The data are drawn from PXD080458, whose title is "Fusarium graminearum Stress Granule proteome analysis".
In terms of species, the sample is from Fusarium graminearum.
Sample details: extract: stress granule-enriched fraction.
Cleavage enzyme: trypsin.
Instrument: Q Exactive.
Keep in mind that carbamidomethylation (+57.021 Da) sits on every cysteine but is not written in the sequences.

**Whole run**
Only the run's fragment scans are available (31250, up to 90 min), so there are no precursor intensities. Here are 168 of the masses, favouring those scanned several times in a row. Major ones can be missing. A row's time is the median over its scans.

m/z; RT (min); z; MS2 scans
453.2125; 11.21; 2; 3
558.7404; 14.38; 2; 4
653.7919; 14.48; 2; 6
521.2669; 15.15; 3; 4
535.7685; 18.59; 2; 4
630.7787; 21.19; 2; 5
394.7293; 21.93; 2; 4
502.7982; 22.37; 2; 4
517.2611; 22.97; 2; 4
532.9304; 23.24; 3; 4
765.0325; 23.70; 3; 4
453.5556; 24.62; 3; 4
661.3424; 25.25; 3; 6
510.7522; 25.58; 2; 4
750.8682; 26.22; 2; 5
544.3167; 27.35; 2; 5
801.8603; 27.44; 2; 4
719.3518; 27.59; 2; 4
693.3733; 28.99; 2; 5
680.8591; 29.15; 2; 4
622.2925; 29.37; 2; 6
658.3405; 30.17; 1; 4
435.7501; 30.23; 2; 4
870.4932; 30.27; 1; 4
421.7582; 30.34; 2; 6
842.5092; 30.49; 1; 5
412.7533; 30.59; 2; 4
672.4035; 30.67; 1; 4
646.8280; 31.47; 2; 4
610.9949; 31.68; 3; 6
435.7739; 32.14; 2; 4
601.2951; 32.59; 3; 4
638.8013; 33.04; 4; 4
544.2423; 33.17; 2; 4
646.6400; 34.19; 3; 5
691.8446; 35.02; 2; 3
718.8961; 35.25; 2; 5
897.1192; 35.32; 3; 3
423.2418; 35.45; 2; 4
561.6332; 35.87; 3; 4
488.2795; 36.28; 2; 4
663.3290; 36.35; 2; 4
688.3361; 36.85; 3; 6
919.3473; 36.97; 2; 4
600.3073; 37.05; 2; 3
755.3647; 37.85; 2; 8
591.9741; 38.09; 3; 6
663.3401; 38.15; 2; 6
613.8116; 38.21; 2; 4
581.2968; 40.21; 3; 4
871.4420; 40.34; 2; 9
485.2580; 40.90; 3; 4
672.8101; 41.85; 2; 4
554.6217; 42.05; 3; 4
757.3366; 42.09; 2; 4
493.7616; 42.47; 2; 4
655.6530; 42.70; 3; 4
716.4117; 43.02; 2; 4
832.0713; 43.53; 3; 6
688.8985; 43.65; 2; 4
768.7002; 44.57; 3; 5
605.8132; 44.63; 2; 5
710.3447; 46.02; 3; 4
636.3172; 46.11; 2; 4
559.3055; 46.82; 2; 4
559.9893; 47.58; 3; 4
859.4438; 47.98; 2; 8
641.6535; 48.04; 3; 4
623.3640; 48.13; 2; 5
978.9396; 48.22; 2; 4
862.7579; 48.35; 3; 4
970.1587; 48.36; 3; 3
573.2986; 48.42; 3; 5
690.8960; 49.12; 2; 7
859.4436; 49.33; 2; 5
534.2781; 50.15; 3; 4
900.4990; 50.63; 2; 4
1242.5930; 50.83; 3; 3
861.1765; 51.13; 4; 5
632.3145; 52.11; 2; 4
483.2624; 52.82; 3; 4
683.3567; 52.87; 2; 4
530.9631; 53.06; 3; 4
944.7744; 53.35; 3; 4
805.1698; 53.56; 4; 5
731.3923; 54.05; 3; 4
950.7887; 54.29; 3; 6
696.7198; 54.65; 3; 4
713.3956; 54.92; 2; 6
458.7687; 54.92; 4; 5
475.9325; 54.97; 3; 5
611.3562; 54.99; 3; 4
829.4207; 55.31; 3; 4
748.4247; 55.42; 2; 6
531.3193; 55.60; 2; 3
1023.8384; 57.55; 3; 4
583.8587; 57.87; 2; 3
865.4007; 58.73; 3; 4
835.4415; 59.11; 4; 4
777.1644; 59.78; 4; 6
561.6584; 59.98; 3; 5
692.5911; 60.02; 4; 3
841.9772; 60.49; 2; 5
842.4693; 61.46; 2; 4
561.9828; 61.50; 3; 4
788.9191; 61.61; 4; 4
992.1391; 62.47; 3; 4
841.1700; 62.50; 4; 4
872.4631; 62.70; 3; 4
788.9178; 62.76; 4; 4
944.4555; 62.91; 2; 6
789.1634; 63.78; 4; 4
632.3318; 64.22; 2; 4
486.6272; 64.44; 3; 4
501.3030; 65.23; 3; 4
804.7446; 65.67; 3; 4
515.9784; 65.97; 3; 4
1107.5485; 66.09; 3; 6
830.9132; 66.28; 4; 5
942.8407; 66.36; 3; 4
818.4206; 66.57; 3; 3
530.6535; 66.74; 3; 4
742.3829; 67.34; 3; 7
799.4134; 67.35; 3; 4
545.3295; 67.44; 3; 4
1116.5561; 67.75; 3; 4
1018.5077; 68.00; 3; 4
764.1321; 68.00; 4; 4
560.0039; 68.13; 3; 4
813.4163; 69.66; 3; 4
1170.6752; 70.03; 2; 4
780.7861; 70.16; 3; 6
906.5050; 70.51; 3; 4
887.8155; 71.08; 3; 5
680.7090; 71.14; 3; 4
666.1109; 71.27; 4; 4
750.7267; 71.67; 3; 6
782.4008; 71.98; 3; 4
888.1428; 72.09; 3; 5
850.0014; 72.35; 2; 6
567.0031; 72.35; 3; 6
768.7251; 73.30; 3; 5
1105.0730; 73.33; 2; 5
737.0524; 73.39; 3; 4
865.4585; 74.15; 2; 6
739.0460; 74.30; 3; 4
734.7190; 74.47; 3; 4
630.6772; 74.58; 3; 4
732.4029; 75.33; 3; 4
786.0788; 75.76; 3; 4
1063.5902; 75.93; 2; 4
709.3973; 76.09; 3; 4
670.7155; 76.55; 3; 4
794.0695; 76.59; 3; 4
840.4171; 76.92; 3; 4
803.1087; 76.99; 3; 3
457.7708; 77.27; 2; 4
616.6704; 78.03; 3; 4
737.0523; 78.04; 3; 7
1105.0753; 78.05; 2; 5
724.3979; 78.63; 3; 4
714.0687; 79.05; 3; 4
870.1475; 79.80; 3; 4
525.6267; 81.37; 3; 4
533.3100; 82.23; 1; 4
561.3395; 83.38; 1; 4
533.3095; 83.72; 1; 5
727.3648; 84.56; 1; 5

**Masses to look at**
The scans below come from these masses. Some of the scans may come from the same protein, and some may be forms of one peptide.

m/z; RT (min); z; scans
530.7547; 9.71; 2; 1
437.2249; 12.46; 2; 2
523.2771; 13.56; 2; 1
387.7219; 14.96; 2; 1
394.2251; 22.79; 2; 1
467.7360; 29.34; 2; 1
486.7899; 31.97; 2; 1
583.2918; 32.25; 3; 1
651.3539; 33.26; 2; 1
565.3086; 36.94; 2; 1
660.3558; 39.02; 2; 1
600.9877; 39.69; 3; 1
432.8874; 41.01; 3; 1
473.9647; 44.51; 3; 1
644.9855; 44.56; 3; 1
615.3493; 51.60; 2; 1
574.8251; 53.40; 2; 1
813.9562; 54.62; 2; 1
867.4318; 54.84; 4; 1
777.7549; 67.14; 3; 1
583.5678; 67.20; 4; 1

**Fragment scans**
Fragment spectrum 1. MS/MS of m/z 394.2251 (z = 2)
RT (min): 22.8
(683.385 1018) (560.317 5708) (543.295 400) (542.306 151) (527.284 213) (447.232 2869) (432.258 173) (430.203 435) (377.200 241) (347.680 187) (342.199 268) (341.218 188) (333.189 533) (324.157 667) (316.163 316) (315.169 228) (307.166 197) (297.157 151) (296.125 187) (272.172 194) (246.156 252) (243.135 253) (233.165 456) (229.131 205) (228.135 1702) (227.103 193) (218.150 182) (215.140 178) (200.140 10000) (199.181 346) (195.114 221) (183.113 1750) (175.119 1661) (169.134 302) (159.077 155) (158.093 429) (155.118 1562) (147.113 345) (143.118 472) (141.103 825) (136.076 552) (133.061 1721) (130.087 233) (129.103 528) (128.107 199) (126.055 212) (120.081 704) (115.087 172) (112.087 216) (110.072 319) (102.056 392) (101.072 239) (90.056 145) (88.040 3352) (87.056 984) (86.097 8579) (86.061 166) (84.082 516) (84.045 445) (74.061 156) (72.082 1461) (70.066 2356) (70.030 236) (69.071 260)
Likeliest peptide: NILNSAR
How sure: near certain
Protein: ATP synthase subunit 4 (FUG_LOCUS431742, A0A2H3FDV8, Gibberella zeae)
What each peak is: 86.097 is Imm-L/I, 87.056 is a1, 112.087 is Imm-R-NH3, 158.093 is y1-NH3, 159.077 is int SA, 175.119 is y1, 200.140 is a2, 228.135 is b2, 229.131 is y2-NH3, 246.156 is y2, 297.157 is int LNS-H2O, 315.169 is int LNS, 316.163 is y3-NH3, 333.189 is y3, 341.218 is b3, 430.203 is y4-NH3, 447.232 is y4, 542.306 is y5-H2O, 543.295 is y5-NH3, 560.317 is y5

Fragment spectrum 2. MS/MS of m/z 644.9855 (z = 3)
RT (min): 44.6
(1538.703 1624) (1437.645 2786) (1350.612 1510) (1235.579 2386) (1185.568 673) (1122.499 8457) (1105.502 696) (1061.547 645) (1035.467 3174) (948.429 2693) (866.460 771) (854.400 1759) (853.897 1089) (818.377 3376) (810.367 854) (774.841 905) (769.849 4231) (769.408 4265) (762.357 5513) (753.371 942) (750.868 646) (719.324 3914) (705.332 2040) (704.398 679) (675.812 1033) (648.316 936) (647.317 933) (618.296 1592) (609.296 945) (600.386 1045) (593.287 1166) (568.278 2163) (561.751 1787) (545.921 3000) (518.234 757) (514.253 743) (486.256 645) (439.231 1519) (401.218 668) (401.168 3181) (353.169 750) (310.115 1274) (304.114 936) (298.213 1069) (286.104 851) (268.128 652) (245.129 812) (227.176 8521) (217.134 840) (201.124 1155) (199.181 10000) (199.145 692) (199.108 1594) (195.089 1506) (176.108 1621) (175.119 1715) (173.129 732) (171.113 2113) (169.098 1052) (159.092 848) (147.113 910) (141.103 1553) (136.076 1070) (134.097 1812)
Likeliest peptide: LLAPTSDISSWGHEYTR
How sure: near certain
Protein: 26S proteasome regulatory subunit RPN1 (FUG_LOCUS350211, A0A2H3FZ28, Gibberella zeae)
What each peak is: 136.076 is Imm-Y, 141.103 is int AP-CO, 159.092 is Imm-W, 169.098 is int AP, 171.113 is int PT-CO, 173.129 is int IS-CO, 175.119 is y1, 195.089 is int GH, 199.108 is int PT, 199.181 is a2, 201.124 is int IS, 227.176 is b2, 286.104 is int TSD-H2O, 298.213 is b3, 304.114 is int TSD, 353.169 is y5++, 401.168 is int PTSD, 439.231 is y3, 514.253 is int PTSDI, 518.234 is y8++, 545.921 is y14+++, 561.751 is y9++, 568.278 is y4, 609.296 is y10-H2O++, 618.296 is y10++, 675.812 is y11++, 705.332 is y5, 719.324 is y12++, 762.357 is y6, 769.849 is y13++, 818.377 is y14++, 853.897 is y15++, 854.400 is y15++ 13C, 948.429 is y7, 1035.467 is y8, 1122.499 is y9, 1235.579 is y10, 1350.612 is y11, 1437.645 is y12, 1538.703 is y13

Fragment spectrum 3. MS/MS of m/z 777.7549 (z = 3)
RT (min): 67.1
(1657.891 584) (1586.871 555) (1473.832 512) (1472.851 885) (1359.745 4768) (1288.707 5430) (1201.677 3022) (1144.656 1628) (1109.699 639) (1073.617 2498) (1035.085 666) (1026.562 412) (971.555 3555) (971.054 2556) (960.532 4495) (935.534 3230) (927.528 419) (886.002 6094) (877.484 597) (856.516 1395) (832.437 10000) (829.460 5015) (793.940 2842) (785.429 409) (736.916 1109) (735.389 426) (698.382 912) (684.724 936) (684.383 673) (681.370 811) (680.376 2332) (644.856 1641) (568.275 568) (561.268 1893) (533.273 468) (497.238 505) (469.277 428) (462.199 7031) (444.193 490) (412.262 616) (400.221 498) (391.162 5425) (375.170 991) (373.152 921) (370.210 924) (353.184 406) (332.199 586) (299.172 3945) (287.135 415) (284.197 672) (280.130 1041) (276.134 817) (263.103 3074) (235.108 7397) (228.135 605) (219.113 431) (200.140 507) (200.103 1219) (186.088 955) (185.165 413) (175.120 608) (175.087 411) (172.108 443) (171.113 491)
Likeliest peptide: DFQAVIANLASGAIKPSQMITR
How sure: near certain
Protein: Chromosome 2, complete genome (FG03061.1, I1RH23, Gibberella zeae)
What each peak is: 171.113 is int AV, 172.108 is int QA-CO, 175.120 is y1, 186.088 is int AN, 200.103 is int QA, 200.140 is int NL-CO, 228.135 is int NL, 235.108 is a2, 263.103 is b2, 276.134 is int FQ, 284.197 is int AVI, 287.135 is int ASGA, 299.172 is int QAV, 370.210 is int ANLA, 373.152 is b3-H2O, 391.162 is b3, 444.193 is b4-H2O, 462.199 is b4, 533.273 is a5, 561.268 is b5, 644.856 is y12++, 680.376 is y13++, 735.389 is y6, 736.916 is y14++, 785.429 is y15-NH3++, 793.940 is y15++, 829.460 is y16++, 832.437 is y7, 877.484 is y17-NH3++, 886.002 is y17++, 935.534 is y18++, 960.532 is y8, 971.054 is y19++, 971.555 is y19++ 13C, 1026.562 is y20-NH3++, 1035.085 is y20++, 1073.617 is y9, 1144.656 is y10, 1201.677 is y11, 1288.707 is y12, 1359.745 is y13, 1586.871 is y15

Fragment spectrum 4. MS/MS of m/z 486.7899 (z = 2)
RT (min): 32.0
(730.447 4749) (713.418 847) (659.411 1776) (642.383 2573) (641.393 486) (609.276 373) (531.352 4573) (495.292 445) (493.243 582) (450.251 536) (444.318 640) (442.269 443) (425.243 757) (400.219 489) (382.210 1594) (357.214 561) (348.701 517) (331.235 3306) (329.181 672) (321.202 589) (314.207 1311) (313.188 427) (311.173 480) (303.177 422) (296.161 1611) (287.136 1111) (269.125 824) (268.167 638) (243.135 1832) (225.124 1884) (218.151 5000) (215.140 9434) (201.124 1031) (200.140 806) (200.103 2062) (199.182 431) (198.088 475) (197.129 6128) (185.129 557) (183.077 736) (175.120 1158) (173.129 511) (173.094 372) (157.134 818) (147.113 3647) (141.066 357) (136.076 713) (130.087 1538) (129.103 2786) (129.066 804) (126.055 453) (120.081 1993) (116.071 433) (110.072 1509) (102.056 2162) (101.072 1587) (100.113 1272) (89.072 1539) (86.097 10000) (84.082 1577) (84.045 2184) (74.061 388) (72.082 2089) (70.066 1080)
Likeliest peptide: ELAQSIIAK
How sure: near certain
Protein: ATP synthase subunit 4 (FUG_LOCUS431742, A0A2H3FDV8, Gibberella zeae)
What each peak is: 84.045 is Imm-E-H2O, 84.082 is Imm-K-NH3, 86.097 is Imm-L/I, 101.072 is Imm-Q, 102.056 is a1, 129.103 is y1-H2O, 130.087 is y1-NH3, 147.113 is y1, 157.134 is int LA-CO, 185.129 is int LA, 200.103 is int AQ, 200.140 is y2-H2O, 201.124 is y2-NH3, 215.140 is a2, 218.151 is y2, 225.124 is b2-H2O, 243.135 is b2, 269.125 is int AQS-H2O, 287.136 is int AQS, 296.161 is b3-H2O, 311.173 is int QSI-H2O, 313.188 is int LAQ, 314.207 is y3-NH3, 321.202 is y6-H2O++, 329.181 is int QSI, 331.235 is y3, 357.214 is y7-NH3++, 400.219 is int LAQS, 442.269 is int QSII, 444.318 is y4, 531.352 is y5, 641.393 is y6-H2O, 642.383 is y6-NH3, 659.411 is y6, 713.418 is y7-NH3, 730.447 is y7

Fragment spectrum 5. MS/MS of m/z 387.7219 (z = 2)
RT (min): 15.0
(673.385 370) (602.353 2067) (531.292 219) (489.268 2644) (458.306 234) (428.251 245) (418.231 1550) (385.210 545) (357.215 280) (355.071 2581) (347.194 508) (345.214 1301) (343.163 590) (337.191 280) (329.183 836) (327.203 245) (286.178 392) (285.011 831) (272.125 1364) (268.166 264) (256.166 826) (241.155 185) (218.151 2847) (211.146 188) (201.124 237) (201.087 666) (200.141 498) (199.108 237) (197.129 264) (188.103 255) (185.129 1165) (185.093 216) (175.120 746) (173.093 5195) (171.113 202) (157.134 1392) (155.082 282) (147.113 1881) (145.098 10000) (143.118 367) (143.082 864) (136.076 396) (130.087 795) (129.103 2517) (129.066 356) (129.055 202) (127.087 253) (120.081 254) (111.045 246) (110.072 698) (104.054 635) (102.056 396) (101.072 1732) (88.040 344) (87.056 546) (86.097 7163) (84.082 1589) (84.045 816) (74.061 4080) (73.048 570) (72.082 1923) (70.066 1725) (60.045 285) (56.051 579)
Likeliest peptide: TALAAEAK
How sure: near certain
Protein: ATP synthase subunit 4 (FUG_LOCUS431742, A0A2H3FDV8, Gibberella zeae)
What each peak is: 74.061 is a1, 84.045 is Imm-E-H2O, 84.082 is Imm-K-NH3, 86.097 is Imm-L/I, 102.056 is Imm-E, 129.103 is y1-H2O, 130.087 is y1-NH3, 143.082 is int AA, 145.098 is a2, 147.113 is y1, 155.082 is b2-H2O, 157.134 is int AL-CO, 173.093 is b2, 185.129 is int AL, 200.141 is y2-H2O, 201.087 is int AE, 201.124 is y2-NH3, 218.151 is y2, 256.166 is int ALA, 268.166 is b3-H2O, 272.125 is int AAE, 286.178 is b3, 327.203 is int ALAA, 329.183 is y3-H2O, 343.163 is int AAEA, 347.194 is y3, 357.215 is b4, 385.210 is int LAAE, 418.231 is y4, 428.251 is b5, 489.268 is y5, 602.353 is y6, 673.385 is y7

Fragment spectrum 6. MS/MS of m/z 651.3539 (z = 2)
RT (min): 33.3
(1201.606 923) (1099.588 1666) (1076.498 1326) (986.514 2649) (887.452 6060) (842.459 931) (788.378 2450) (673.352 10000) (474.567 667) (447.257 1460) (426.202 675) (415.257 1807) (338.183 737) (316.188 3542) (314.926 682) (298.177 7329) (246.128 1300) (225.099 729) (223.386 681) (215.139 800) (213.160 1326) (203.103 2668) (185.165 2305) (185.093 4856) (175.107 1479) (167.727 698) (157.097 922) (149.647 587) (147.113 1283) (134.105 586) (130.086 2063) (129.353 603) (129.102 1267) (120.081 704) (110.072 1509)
Likeliest peptide: TTLVVDPEQATK
How sure: near certain
Protein: RRM domain-containing protein (FUG_LOCUS35029, A0A4U9EQ52, Gibberella zeae)
What each peak is: 129.102 is y1-H2O, 130.086 is y1-NH3, 147.113 is y1, 175.107 is a2, 185.093 is b2-H2O, 185.165 is int LV-CO, 203.103 is b2, 213.160 is int LV, 215.139 is int TL, 298.177 is b3-H2O, 316.188 is b3, 415.257 is b4, 426.202 is int PEQA, 447.257 is y4, 673.352 is y6, 788.378 is y7, 887.452 is y8, 986.514 is y9, 1099.588 is y10

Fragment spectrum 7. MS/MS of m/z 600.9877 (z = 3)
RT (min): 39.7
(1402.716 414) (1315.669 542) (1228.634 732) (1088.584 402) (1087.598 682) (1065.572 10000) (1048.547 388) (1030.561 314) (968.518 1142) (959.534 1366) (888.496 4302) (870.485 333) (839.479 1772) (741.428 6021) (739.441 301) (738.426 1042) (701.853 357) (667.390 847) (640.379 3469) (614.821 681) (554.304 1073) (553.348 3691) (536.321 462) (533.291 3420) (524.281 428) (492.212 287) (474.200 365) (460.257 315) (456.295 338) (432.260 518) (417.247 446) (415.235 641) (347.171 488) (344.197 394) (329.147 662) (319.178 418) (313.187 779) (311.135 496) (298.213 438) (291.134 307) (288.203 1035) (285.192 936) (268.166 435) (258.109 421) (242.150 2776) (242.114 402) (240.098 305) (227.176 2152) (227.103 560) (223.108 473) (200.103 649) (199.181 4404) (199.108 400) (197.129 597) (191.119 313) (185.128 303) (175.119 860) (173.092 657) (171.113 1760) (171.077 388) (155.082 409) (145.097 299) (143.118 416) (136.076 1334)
Likeliest peptide: ILATSSYPETAIHEIR
How sure: near certain
Protein: RRM domain-containing protein (FUG_LOCUS35029, A0A4U9EQ52, Gibberella zeae)
What each peak is: 136.076 is Imm-Y, 145.097 is int AT-CO, 155.082 is int AT-H2O, 173.092 is int AT, 175.119 is y1, 185.128 is int LA, 199.108 is int PE-CO, 199.181 is a2, 227.103 is int PE, 227.176 is b2, 288.203 is y2, 298.213 is b3, 417.247 is y3, 524.281 is y9-H2O++, 533.291 is y9++, 554.304 is y4, 614.821 is y10++, 667.390 is y5, 701.853 is y12++, 738.426 is y6, 839.479 is y7, 968.518 is y8, 1048.547 is y9-NH3, 1065.572 is y9, 1228.634 is y10, 1315.669 is y11
Likely interfering peptide: LGAAFTSPPIAR (2+, m/z 600.84): 171.113 is b2, 242.150 is b3, 313.187 is b4, 456.295 is y4, 460.257 is b5, 553.348 is y5, 640.379 is y6, 741.428 is y7, 888.496 is y8, 959.534 is y9, 1087.598 is y11

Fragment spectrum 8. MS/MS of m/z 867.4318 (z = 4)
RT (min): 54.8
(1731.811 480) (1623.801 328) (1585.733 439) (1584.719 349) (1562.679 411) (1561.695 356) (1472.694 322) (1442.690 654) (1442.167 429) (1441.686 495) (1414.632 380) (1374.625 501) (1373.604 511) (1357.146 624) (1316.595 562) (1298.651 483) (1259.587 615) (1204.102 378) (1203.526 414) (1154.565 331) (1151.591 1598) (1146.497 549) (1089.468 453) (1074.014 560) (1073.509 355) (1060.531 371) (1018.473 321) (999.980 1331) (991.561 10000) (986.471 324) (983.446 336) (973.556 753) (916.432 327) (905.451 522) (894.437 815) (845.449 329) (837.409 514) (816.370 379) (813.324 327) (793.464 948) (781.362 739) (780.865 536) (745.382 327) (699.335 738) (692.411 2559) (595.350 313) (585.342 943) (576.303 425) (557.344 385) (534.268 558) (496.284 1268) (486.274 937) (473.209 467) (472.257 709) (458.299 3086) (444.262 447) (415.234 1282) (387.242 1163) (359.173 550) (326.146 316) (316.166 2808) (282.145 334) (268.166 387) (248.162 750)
Likeliest peptide: VAPAFVGICGTDLHEYLGGPNFCPTTPHPITK
How sure: very likely
Protein: Chromosome 2, complete genome (FG03061.1, I1RH23, Gibberella zeae)
What each peak is: 248.162 is y2, 268.166 is b3, 316.166 is int PAF, 326.146 is int GGPN, 359.173 is int PNF, 415.234 is int PAFV, 458.299 is y4, 472.257 is int PAFVG, 486.274 is b5, 496.284 is y9++, 534.268 is int PTTPH, 557.344 is a6, 576.303 is y10++, 585.342 is b6, 692.411 is y6, 793.464 is y7, 973.556 is y9-H2O, 991.561 is y9, 1151.591 is y10, 1298.651 is y11, 1441.686 is y26++, 1623.801 is y15

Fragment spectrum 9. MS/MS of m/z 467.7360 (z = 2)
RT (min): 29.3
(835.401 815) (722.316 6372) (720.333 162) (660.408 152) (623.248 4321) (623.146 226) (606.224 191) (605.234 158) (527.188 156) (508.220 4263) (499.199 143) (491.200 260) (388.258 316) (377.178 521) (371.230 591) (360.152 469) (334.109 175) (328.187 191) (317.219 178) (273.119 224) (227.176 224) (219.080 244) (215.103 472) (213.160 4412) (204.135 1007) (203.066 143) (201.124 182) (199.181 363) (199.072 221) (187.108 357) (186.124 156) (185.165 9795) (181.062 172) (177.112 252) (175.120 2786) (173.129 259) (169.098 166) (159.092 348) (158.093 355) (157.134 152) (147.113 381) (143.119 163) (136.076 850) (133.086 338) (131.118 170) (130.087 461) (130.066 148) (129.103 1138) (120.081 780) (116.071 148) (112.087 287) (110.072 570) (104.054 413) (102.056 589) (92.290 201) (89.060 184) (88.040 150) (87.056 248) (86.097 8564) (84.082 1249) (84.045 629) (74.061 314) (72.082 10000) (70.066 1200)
Likeliest peptide: VLVDMSDR
How sure: near certain
Protein: Chromosome 2, complete genome (FG03061.1, I1RH23, Gibberella zeae)
What each peak is: 72.082 is Imm-V, 86.097 is Imm-L/I, 88.040 is Imm-D, 104.054 is Imm-M, 112.087 is Imm-R-NH3, 158.093 is y1-NH3, 175.120 is y1, 185.165 is a2, 187.108 is int VD-CO, 203.066 is int SD, 213.160 is b2, 215.103 is int VD, 219.080 is int MS, 273.119 is y2-NH3, 328.187 is int LVD, 334.109 is int DMS, 360.152 is y3-NH3, 377.178 is y3, 508.220 is y4, 605.234 is y5-H2O, 606.224 is y5-NH3, 623.248 is y5, 722.316 is y6, 835.401 is y7

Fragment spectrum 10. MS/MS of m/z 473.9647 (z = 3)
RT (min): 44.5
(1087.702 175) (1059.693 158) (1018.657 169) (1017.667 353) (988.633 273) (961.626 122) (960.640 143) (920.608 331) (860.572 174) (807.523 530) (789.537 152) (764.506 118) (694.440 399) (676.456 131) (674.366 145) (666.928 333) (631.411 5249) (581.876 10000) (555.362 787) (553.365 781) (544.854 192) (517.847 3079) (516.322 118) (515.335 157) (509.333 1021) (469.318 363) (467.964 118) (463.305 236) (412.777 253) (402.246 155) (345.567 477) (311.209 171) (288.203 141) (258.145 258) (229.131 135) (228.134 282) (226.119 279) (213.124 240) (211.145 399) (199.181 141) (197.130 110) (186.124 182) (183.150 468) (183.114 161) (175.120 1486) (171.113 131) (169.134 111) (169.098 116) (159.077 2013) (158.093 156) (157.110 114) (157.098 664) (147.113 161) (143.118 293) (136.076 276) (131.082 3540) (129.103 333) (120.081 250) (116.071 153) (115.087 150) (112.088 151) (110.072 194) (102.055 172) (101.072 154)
Likeliest peptide: SAVGAPLLRPVLAR
How sure: near certain
Protein: ATP synthase subunit 4 (FUG_LOCUS431742, A0A2H3FDV8, Gibberella zeae)
What each peak is: 112.088 is Imm-R-NH3, 129.103 is int VG-CO, 131.082 is a2, 143.118 is int AV-CO, 157.098 is int VG, 157.110 is y1-H2O, 158.093 is y1-NH3, 159.077 is b2, 169.098 is int AP, 169.134 is int PV-CO, 171.113 is int AV, 175.120 is y1, 183.150 is int PL-CO, 197.130 is int PV, 211.145 is int PL, 226.119 is int GAP, 228.134 is int AVG, 229.131 is y2-NH3, 258.145 is b3, 412.777 is y7++, 467.964 is p-H2O+++, 469.318 is y8++, 509.333 is y9-NH3++, 517.847 is y9++, 544.854 is y10-NH3++, 553.365 is y10++, 555.362 is y5, 581.876 is y11++, 631.411 is y12++, 666.928 is y13++, 676.456 is int PLLRPV, 694.440 is y6-NH3, 807.523 is y7-NH3, 920.608 is y8-NH3, 1017.667 is y9-NH3

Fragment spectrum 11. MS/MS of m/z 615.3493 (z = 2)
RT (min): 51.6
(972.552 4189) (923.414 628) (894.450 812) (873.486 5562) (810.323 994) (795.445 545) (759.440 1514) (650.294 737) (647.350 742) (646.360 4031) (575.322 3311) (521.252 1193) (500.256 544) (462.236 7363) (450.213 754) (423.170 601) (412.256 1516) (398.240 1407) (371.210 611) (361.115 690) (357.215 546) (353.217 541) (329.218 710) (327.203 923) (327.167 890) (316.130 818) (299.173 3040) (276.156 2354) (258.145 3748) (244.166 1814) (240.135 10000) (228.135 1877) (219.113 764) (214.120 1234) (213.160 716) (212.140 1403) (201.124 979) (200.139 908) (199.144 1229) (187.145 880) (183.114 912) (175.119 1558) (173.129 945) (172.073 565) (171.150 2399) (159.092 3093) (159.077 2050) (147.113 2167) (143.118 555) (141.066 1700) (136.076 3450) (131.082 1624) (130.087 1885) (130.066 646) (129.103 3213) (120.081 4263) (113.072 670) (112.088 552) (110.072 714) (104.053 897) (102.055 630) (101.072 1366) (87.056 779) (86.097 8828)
Likeliest peptide: GTVVNLAIWEK
How sure: near certain
Protein: Chromosome 2, complete genome (FG03061.1, I1RH23, Gibberella zeae)
What each peak is: 86.097 is Imm-L/I, 87.056 is Imm-N, 102.055 is Imm-E, 129.103 is y1-H2O, 130.087 is y1-NH3, 131.082 is a2, 141.066 is b2-H2O, 147.113 is y1, 159.077 is b2, 159.092 is Imm-W, 171.150 is int VV-CO, 173.129 is int TV-CO, 183.114 is int TV-H2O, 199.144 is int VV, 200.139 is int NL-CO, 201.124 is int TV, 214.120 is int VN, 228.135 is int NL, 240.135 is b3-H2O, 258.145 is b3, 276.156 is y2, 299.173 is int NLA, 316.130 is int WE, 327.203 is int VNL, 329.218 is a4, 357.215 is b4, 371.210 is int AIW, 398.240 is int VNLA, 412.256 is int NLAI, 462.236 is y3, 500.256 is int AIWE, 575.322 is y4, 646.360 is y5, 759.440 is y6, 873.486 is y7, 972.552 is y8
Likely interfering peptide: YMQVLSPTLCEAMSGR (3+, m/z 614.96): 175.119 is y1, 423.170 is b3, 450.213 is y4, 521.252 is y5, 650.294 is y6, 810.323 is y7, 923.414 is y8

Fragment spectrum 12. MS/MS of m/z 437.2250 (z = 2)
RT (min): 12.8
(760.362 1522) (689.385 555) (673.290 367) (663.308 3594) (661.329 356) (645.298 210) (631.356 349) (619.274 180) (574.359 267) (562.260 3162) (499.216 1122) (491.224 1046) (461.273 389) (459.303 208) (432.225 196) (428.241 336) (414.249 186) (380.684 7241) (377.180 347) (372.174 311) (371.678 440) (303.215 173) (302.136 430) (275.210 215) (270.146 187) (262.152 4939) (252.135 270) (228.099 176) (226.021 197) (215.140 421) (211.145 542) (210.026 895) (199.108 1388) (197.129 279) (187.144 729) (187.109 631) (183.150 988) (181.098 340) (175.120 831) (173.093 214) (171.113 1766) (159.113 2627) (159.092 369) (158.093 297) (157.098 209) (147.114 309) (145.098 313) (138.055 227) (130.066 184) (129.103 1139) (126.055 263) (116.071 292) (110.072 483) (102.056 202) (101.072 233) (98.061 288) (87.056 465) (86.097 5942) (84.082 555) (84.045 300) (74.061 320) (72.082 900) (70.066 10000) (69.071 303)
Likeliest peptide: IPTANDSR
How sure: near certain
Protein: RRM domain-containing protein (FUG_LOCUS35029, A0A4U9EQ52, Gibberella zeae)
What each peak is: 70.066 is Imm-P, 74.061 is Imm-T, 86.097 is Imm-L/I, 87.056 is Imm-N, 145.098 is int TA-CO, 158.093 is y1-NH3, 171.113 is int PT-CO, 173.093 is int TA, 175.120 is y1, 181.098 is int PT-H2O, 183.150 is a2, 199.108 is int PT, 211.145 is b2, 252.135 is int PTA-H2O, 262.152 is y2, 270.146 is int PTA, 371.678 is y7-H2O++, 372.174 is y7-NH3++, 377.180 is y3, 380.684 is y7++, 491.224 is y4, 499.216 is int PTAND, 562.260 is y5, 645.298 is y6-H2O, 663.308 is y6, 760.362 is y7

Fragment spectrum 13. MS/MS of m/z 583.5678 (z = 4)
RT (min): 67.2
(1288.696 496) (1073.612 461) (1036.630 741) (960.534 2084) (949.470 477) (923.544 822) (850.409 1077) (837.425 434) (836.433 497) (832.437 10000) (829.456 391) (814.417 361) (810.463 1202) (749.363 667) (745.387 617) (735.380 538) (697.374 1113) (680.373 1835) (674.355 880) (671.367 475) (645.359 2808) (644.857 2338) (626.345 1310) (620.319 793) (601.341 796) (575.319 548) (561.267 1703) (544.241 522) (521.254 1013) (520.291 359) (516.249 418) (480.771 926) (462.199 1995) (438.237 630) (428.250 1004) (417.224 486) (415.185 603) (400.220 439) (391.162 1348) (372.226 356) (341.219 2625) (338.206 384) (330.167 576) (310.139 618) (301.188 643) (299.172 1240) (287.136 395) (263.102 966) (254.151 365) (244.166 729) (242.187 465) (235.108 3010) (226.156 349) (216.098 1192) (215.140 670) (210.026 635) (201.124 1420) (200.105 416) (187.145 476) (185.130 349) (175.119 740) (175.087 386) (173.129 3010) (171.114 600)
The same neutral mass as scan 3, at another charge and at about the same time. The peaks in common include scan 3's y6, y7, y8, y9, y12, y12++, y13++ and y16++.
Likeliest peptide: DFQAVIANLASGAIKPSQMITR
How sure: near certain
Protein: Chromosome 2, complete genome (FG03061.1, I1RH23, Gibberella zeae)
What each peak is: 171.114 is int AV, 175.119 is y1, 185.130 is int IA, 187.145 is int IT-CO, 200.105 is int QA, 215.140 is int IT, 216.098 is int SQ, 226.156 is int KP, 235.108 is a2, 242.187 is int IK, 263.102 is b2, 287.136 is int ASGA, 299.172 is int QAV, 372.226 is y3-NH3, 391.162 is b3, 462.199 is b4, 480.771 is y8++, 520.291 is y4, 544.241 is b5-NH3, 561.267 is b5, 601.341 is y11++, 644.857 is y12++, 645.359 is y12++ 13C, 671.367 is y13-H2O++, 674.355 is b6, 680.373 is y13++, 735.380 is y6, 745.387 is b7, 814.417 is y7-H2O, 829.456 is y16++, 832.437 is y7, 960.534 is y8, 1073.612 is y9, 1288.696 is y12
Likely interfering peptide: TVPTESFFNFFSPPK (3+, m/z 582.29): 201.124 is b2, 244.166 is y2, 341.219 is y3, 428.250 is y4, 575.319 is y5, 836.433 is y7

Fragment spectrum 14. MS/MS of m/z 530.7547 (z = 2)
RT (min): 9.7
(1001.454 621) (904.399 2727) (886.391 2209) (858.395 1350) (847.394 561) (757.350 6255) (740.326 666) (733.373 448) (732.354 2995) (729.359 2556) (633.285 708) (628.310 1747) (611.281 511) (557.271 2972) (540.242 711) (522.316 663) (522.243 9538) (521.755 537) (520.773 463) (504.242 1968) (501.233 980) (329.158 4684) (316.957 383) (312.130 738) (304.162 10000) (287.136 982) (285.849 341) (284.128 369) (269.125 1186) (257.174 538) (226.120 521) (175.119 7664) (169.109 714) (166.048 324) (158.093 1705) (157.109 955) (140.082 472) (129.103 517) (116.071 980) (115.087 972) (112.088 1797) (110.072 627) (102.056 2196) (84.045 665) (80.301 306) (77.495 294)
Likeliest peptide: RGDVEAEER
How sure: near certain
Protein: RRM domain-containing protein (FUG_LOCUS35029, A0A4U9EQ52, Gibberella zeae)
What each peak is: 84.045 is Imm-E-H2O, 102.056 is Imm-E, 112.088 is Imm-R-NH3, 157.109 is y1-H2O, 158.093 is y1-NH3, 175.119 is y1, 287.136 is y2-NH3, 304.162 is y2, 312.130 is b3-NH3, 329.158 is b3, 504.242 is y4, 521.755 is p-H2O++, 522.243 is p-NH3++, 540.242 is b5-NH3, 557.271 is b5, 611.281 is b6-NH3, 628.310 is b6, 633.285 is y5, 729.359 is a7, 732.354 is y6, 740.326 is b7-NH3, 757.350 is b7, 858.395 is a8, 886.391 is b8, 904.399 is y8

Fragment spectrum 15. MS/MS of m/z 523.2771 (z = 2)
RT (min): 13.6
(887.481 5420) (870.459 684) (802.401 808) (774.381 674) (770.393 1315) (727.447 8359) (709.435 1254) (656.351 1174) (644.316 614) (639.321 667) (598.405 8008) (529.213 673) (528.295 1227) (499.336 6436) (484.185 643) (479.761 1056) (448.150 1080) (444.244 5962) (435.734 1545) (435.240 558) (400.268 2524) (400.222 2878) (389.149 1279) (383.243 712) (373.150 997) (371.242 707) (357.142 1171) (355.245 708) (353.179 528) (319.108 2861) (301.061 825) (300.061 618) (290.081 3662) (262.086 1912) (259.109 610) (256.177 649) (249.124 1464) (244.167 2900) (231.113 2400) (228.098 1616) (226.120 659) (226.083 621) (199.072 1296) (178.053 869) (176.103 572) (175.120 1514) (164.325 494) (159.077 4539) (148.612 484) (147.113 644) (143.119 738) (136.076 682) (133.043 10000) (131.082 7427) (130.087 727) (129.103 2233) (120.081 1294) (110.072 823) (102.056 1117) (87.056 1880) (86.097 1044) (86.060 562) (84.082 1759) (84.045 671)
Likeliest peptide: SACEVVRPK
How sure: near certain
Protein: Chromosome 2, complete genome (FG03061.1, I1RH23, Gibberella zeae)
What each peak is: 84.045 is Imm-E-H2O, 84.082 is Imm-K-NH3, 102.056 is Imm-E, 129.103 is y1-H2O, 130.087 is y1-NH3, 131.082 is a2, 133.043 is Imm-C(cam), 147.113 is y1, 159.077 is b2, 244.167 is y2, 256.177 is int VR, 262.086 is int CE-CO, 290.081 is int CE, 319.108 is b3, 355.245 is int VVR, 383.243 is y3-NH3, 389.149 is int CEV, 400.268 is y3, 435.240 is y7-H2O++, 435.734 is y7-NH3++, 444.244 is y7++, 448.150 is b4, 479.761 is y8++, 499.336 is y4, 529.213 is b5-H2O, 598.405 is y5, 709.435 is y6-H2O, 727.447 is y6, 870.459 is y7-NH3, 887.481 is y7

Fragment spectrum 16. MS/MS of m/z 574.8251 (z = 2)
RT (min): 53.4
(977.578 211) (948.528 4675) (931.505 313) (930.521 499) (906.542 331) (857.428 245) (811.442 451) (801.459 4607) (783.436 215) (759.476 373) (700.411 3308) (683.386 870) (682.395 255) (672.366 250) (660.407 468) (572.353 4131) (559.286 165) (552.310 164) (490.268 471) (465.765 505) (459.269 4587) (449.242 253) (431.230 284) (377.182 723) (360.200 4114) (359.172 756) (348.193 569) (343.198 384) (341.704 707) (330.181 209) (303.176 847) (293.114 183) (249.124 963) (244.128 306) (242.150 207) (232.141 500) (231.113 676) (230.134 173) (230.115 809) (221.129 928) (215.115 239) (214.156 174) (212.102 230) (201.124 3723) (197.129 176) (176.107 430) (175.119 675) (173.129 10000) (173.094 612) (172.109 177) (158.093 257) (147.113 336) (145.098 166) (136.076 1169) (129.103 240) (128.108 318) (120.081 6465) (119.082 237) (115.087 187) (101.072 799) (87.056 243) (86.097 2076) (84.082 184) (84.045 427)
Likeliest peptide: SIFTQLVGAGR
How sure: near certain
Protein: RRM domain-containing protein (FUG_LOCUS35029, A0A4U9EQ52, Gibberella zeae)
What each peak is: 84.045 is Imm-Q-NH3, 86.097 is Imm-L/I, 101.072 is Imm-Q, 120.081 is Imm-F, 158.093 is y1-NH3, 173.129 is a2, 175.119 is y1, 201.124 is b2, 212.102 is int TQ-H2O, 214.156 is int QL-CO, 215.115 is y2-NH3, 221.129 is int FT-CO, 230.115 is int TQ, 231.113 is int FT-H2O, 232.141 is y2, 242.150 is int QL, 249.124 is int FT, 303.176 is y3, 330.181 is b3-H2O, 343.198 is int TQL, 348.193 is b3, 359.172 is int FTQ-H2O, 360.200 is y4, 377.182 is int FTQ, 431.230 is b4-H2O, 449.242 is b4, 459.269 is y5, 465.765 is y9-H2O++, 559.286 is b5-H2O, 572.353 is y6, 683.386 is y7-NH3, 700.411 is y7, 801.459 is y8, 930.521 is y9-H2O, 931.505 is y9-NH3, 948.528 is y9
Likely interfering peptide: TAAFVTAILSR (2+, m/z 575.33): 173.094 is b2, 244.128 is b3, 490.268 is b5, 660.407 is y6, 759.476 is y7, 906.542 is y8, 977.578 is y9

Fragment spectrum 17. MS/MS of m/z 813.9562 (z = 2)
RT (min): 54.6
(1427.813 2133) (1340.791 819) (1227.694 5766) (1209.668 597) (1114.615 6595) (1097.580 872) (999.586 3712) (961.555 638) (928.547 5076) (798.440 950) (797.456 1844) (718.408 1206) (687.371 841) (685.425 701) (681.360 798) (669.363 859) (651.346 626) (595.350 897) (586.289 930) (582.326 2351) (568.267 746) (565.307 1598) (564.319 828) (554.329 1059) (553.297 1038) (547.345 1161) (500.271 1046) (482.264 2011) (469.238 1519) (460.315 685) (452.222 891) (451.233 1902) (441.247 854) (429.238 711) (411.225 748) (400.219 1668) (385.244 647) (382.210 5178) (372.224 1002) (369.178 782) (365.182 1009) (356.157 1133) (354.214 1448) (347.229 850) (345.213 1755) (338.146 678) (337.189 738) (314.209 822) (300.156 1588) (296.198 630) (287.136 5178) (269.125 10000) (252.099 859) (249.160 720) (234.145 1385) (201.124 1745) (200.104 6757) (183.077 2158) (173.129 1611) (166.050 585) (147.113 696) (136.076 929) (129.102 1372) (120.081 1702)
Likeliest peptide: AQSIIDALPGNSLLSK
How sure: near certain
Protein: ATP synthase subunit 4 (FUG_LOCUS431742, A0A2H3FDV8, Gibberella zeae)
What each peak is: 129.102 is y1-H2O, 147.113 is y1, 173.129 is int SI-CO, 183.077 is b2-NH3, 200.104 is b2, 201.124 is int SI, 234.145 is y2, 269.125 is b3-H2O, 287.136 is b3, 296.198 is int SII-H2O, 300.156 is int IDA, 314.209 is int SII, 347.229 is y3, 356.157 is int PGNS, 372.224 is a4, 382.210 is b4-H2O, 400.219 is b4, 429.238 is int SIID, 460.315 is y4, 469.238 is int PGNSL, 547.345 is y5, 582.326 is int PGNSLL, 681.360 is b7-H2O, 718.408 is y7, 797.456 is y8-H2O, 798.440 is y8-NH3, 928.547 is y9, 999.586 is y10, 1097.580 is y11-NH3, 1114.615 is y11, 1227.694 is y12, 1340.791 is y13, 1427.813 is y14

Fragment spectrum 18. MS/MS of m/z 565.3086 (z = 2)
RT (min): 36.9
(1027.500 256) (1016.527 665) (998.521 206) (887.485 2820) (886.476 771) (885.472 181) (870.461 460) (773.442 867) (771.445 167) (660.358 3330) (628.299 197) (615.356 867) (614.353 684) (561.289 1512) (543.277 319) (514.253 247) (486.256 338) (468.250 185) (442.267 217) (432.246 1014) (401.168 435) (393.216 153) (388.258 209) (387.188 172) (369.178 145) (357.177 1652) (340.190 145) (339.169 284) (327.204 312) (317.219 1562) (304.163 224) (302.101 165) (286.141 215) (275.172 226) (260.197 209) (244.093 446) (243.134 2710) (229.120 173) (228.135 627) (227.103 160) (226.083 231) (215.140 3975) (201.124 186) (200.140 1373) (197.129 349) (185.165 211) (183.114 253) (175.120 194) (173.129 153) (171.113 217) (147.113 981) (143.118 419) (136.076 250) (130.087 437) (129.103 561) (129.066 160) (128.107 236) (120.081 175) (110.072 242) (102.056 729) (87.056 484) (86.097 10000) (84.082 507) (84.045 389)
Likeliest peptide: LENIVEDGIK
How sure: near certain
Protein: Chromosome 2, complete genome (FG03061.1, I1RH23, Gibberella zeae)
What each peak is: 84.045 is Imm-E-H2O, 84.082 is Imm-K-NH3, 86.097 is Imm-L/I, 87.056 is Imm-N, 102.056 is Imm-E, 129.103 is y1-H2O, 130.087 is y1-NH3, 143.118 is int GI-CO, 147.113 is y1, 171.113 is int GI, 200.140 is int NI-CO, 201.124 is int VE-CO, 215.140 is a2, 226.083 is int EN-H2O, 228.135 is int NI, 229.120 is int VE, 243.134 is b2, 244.093 is int EN, 260.197 is y2, 286.141 is int DGI, 302.101 is int EDG, 317.219 is y3, 327.204 is int NIV, 339.169 is b3-H2O, 357.177 is b3, 401.168 is int VEDG, 432.246 is y4, 543.277 is y5-H2O, 561.289 is y5, 660.358 is y6, 773.442 is y7, 870.461 is y8-NH3, 887.485 is y8, 998.521 is y9-H2O, 1016.527 is y9

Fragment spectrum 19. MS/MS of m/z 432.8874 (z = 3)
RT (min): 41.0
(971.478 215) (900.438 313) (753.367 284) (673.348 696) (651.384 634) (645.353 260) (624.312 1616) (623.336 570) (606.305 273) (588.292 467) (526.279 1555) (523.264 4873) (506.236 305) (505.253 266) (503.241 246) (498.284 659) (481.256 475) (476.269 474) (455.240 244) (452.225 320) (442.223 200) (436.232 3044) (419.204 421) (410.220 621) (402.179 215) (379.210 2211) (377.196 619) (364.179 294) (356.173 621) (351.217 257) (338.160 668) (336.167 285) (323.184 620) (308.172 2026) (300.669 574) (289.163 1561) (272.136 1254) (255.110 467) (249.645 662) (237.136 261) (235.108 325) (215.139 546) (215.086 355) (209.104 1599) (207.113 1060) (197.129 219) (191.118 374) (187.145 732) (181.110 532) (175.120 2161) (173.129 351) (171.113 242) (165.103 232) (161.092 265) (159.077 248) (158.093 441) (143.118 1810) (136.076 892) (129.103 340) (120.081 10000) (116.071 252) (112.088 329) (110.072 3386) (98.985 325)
Likeliest peptide: AVHAFFTSFNR
How sure: near certain
Protein: RRM domain-containing protein (FUG_LOCUS35029, A0A4U9EQ52, Gibberella zeae)
What each peak is: 110.072 is Imm-H, 112.088 is Imm-R-NH3, 120.081 is Imm-F, 143.118 is a2, 158.093 is y1-NH3, 171.113 is b2, 175.120 is y1, 181.110 is int HA-CO, 207.113 is int SF-CO, 209.104 is int HA, 235.108 is int SF, 237.136 is int VH, 272.136 is y2-NH3, 289.163 is y2, 308.172 is b3, 351.217 is a4, 356.173 is int HAF, 379.210 is b4, 419.204 is y3-NH3, 436.232 is y3, 455.240 is int VHAF, 498.284 is a5, 503.241 is int HAFF, 505.253 is y4-H2O, 506.236 is y4-NH3, 523.264 is y4, 526.279 is b5, 606.305 is y5-H2O, 624.312 is y5, 645.353 is a6, 673.348 is b6, 753.367 is y6-H2O, 900.438 is y7-H2O, 971.478 is y8-H2O

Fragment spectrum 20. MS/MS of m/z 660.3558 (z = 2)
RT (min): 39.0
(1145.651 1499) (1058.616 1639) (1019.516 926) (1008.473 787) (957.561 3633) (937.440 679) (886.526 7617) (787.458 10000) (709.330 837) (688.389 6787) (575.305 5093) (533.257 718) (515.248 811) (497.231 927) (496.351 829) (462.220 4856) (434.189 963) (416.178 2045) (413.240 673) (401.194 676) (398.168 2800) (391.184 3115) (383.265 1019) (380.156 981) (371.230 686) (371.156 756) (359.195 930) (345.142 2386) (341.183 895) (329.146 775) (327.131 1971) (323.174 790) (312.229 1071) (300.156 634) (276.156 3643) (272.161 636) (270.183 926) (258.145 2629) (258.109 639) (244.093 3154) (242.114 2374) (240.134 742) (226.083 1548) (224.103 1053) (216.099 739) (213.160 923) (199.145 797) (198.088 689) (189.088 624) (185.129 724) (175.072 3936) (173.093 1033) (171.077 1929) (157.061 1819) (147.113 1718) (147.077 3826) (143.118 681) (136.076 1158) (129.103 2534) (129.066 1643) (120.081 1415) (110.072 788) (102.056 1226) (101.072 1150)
Likeliest peptide: SSSTAVVLLADEK
How sure: near certain
Protein: RRM domain-containing protein (FUG_LOCUS35029, A0A4U9EQ52, Gibberella zeae)
What each peak is: 102.056 is Imm-E, 129.103 is y1-H2O, 147.077 is a2, 147.113 is y1, 157.061 is b2-H2O, 171.077 is int ST-H2O, 173.093 is int TA, 175.072 is b2, 185.129 is int LA, 189.088 is int ST, 199.145 is int VV, 213.160 is int VL, 244.093 is b3-H2O, 258.145 is y2-H2O, 270.183 is int AVV, 272.161 is int TAV, 276.156 is y2, 300.156 is int LAD, 312.229 is int VVL, 345.142 is b4-H2O, 359.195 is int STAV, 371.230 is int TAVV, 383.265 is int AVVL, 391.184 is y3, 413.240 is int LLAD, 416.178 is b5-H2O, 434.189 is b5, 462.220 is y4, 515.248 is b6-H2O, 533.257 is b6, 575.305 is y5, 688.389 is y6, 787.458 is y7, 886.526 is y8, 957.561 is y9, 1058.616 is y10, 1145.651 is y11

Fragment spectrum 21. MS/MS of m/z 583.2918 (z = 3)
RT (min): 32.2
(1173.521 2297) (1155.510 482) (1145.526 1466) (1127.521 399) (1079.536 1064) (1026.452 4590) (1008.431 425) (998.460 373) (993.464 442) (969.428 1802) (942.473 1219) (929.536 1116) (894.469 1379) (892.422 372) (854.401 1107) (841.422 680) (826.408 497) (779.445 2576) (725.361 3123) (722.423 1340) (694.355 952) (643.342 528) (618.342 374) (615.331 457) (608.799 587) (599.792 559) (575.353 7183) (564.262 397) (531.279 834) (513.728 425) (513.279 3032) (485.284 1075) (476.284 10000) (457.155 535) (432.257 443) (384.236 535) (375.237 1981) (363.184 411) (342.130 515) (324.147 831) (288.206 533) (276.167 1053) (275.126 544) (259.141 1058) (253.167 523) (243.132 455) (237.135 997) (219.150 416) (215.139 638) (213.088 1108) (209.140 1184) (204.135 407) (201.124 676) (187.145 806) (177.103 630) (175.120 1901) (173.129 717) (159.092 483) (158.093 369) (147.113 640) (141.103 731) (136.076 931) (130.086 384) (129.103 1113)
Likeliest peptide: LRNEPDEDGFVTVTR
How sure: near certain
Protein: RRM domain-containing protein (FUG_LOCUS35029, A0A4U9EQ52, Gibberella zeae)
What each peak is: 158.093 is y1-NH3, 173.129 is int VT-CO, 175.120 is y1, 201.124 is int VT, 213.088 is int PD, 253.167 is b2-NH3, 259.141 is y2-NH3, 276.167 is y2, 342.130 is int EPD, 363.184 is b6++, 375.237 is y3, 384.236 is b3, 457.155 is int PDED, 476.284 is y4, 485.284 is a4, 513.279 is b4, 513.728 is b9++, 575.353 is y5, 722.423 is y6, 725.361 is b6, 779.445 is y7, 826.408 is a7, 854.401 is b7, 894.469 is y8, 969.428 is b8, 998.460 is a9, 1026.452 is b9, 1145.526 is a10, 1155.510 is b10-H2O, 1173.521 is b10

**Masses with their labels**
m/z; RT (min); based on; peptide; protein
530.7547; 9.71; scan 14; RGDVEAEER; RRM domain-containing protein (A0A4U9EQ52)
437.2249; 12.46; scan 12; IPTANDSR; RRM domain-containing protein (A0A4U9EQ52)
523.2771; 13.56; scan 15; SACEVVRPK; Chromosome 2, complete genome (I1RH23)
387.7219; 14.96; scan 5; TALAAEAK; ATP synthase subunit 4 (A0A2H3FDV8)
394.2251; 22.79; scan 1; NILNSAR; ATP synthase subunit 4 (A0A2H3FDV8)
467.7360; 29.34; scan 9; VLVDMSDR; Chromosome 2, complete genome (I1RH23)
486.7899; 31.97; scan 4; ELAQSIIAK; ATP synthase subunit 4 (A0A2H3FDV8)
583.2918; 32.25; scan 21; LRNEPDEDGFVTVTR; RRM domain-containing protein (A0A4U9EQ52)
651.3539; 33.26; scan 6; TTLVVDPEQATK; RRM domain-containing protein (A0A4U9EQ52)
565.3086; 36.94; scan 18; LENIVEDGIK; Chromosome 2, complete genome (I1RH23)
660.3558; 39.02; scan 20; SSSTAVVLLADEK; RRM domain-containing protein (A0A4U9EQ52)
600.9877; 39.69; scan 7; ILATSSYPETAIHEIR; RRM domain-containing protein (A0A4U9EQ52)
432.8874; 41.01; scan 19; AVHAFFTSFNR; RRM domain-containing protein (A0A4U9EQ52)
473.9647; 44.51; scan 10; SAVGAPLLRPVLAR; ATP synthase subunit 4 (A0A2H3FDV8)
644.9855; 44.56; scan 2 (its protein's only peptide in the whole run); LLAPTSDISSWGHEYTR; 26S proteasome regulatory subunit RPN1 (A0A2H3FZ28) (rests on one peptide)
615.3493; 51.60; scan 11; GTVVNLAIWEK; Chromosome 2, complete genome (I1RH23)
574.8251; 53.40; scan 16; SIFTQLVGAGR; RRM domain-containing protein (A0A4U9EQ52)
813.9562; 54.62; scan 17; AQSIIDALPGNSLLSK; ATP synthase subunit 4 (A0A2H3FDV8)
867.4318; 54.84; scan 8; VAPAFVGICGTDLHEYLGGPNFCPTTPHPITK; Chromosome 2, complete genome (I1RH23)
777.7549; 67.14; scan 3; DFQAVIANLASGAIKPSQMITR; Chromosome 2, complete genome (I1RH23)
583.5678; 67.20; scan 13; DFQAVIANLASGAIKPSQMITR; Chromosome 2, complete genome (I1RH23)

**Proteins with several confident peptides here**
- Scans 1, 4, 5, 10 and 17: 5 peptides of ATP synthase subunit 4 (FUG_LOCUS431742, A0A2H3FDV8, Gibberella zeae). These scans cover residues 8-21, 47-62, 122-128, 176-183 and 203-211 of its 242 residues.
- Scans 3, 8, 9, 11, 13, 15 and 18: 6 peptides of Chromosome 2, complete genome (FG03061.1, I1RH23, Gibberella zeae). These scans cover residues 61-92, 289-308, 334-355, 359-368 and 380-387 of its 387 residues.
- Scans 6, 7, 12, 14, 16, 19, 20 and 21: 8 peptides of RRM domain-containing protein (FUG_LOCUS35029, A0A4U9EQ52, Gibberella zeae). These scans cover residues 52-67, 75-82, 100-110, 122-133, 143-151, 171-183, 237-247 and 259-273 of its 347 residues.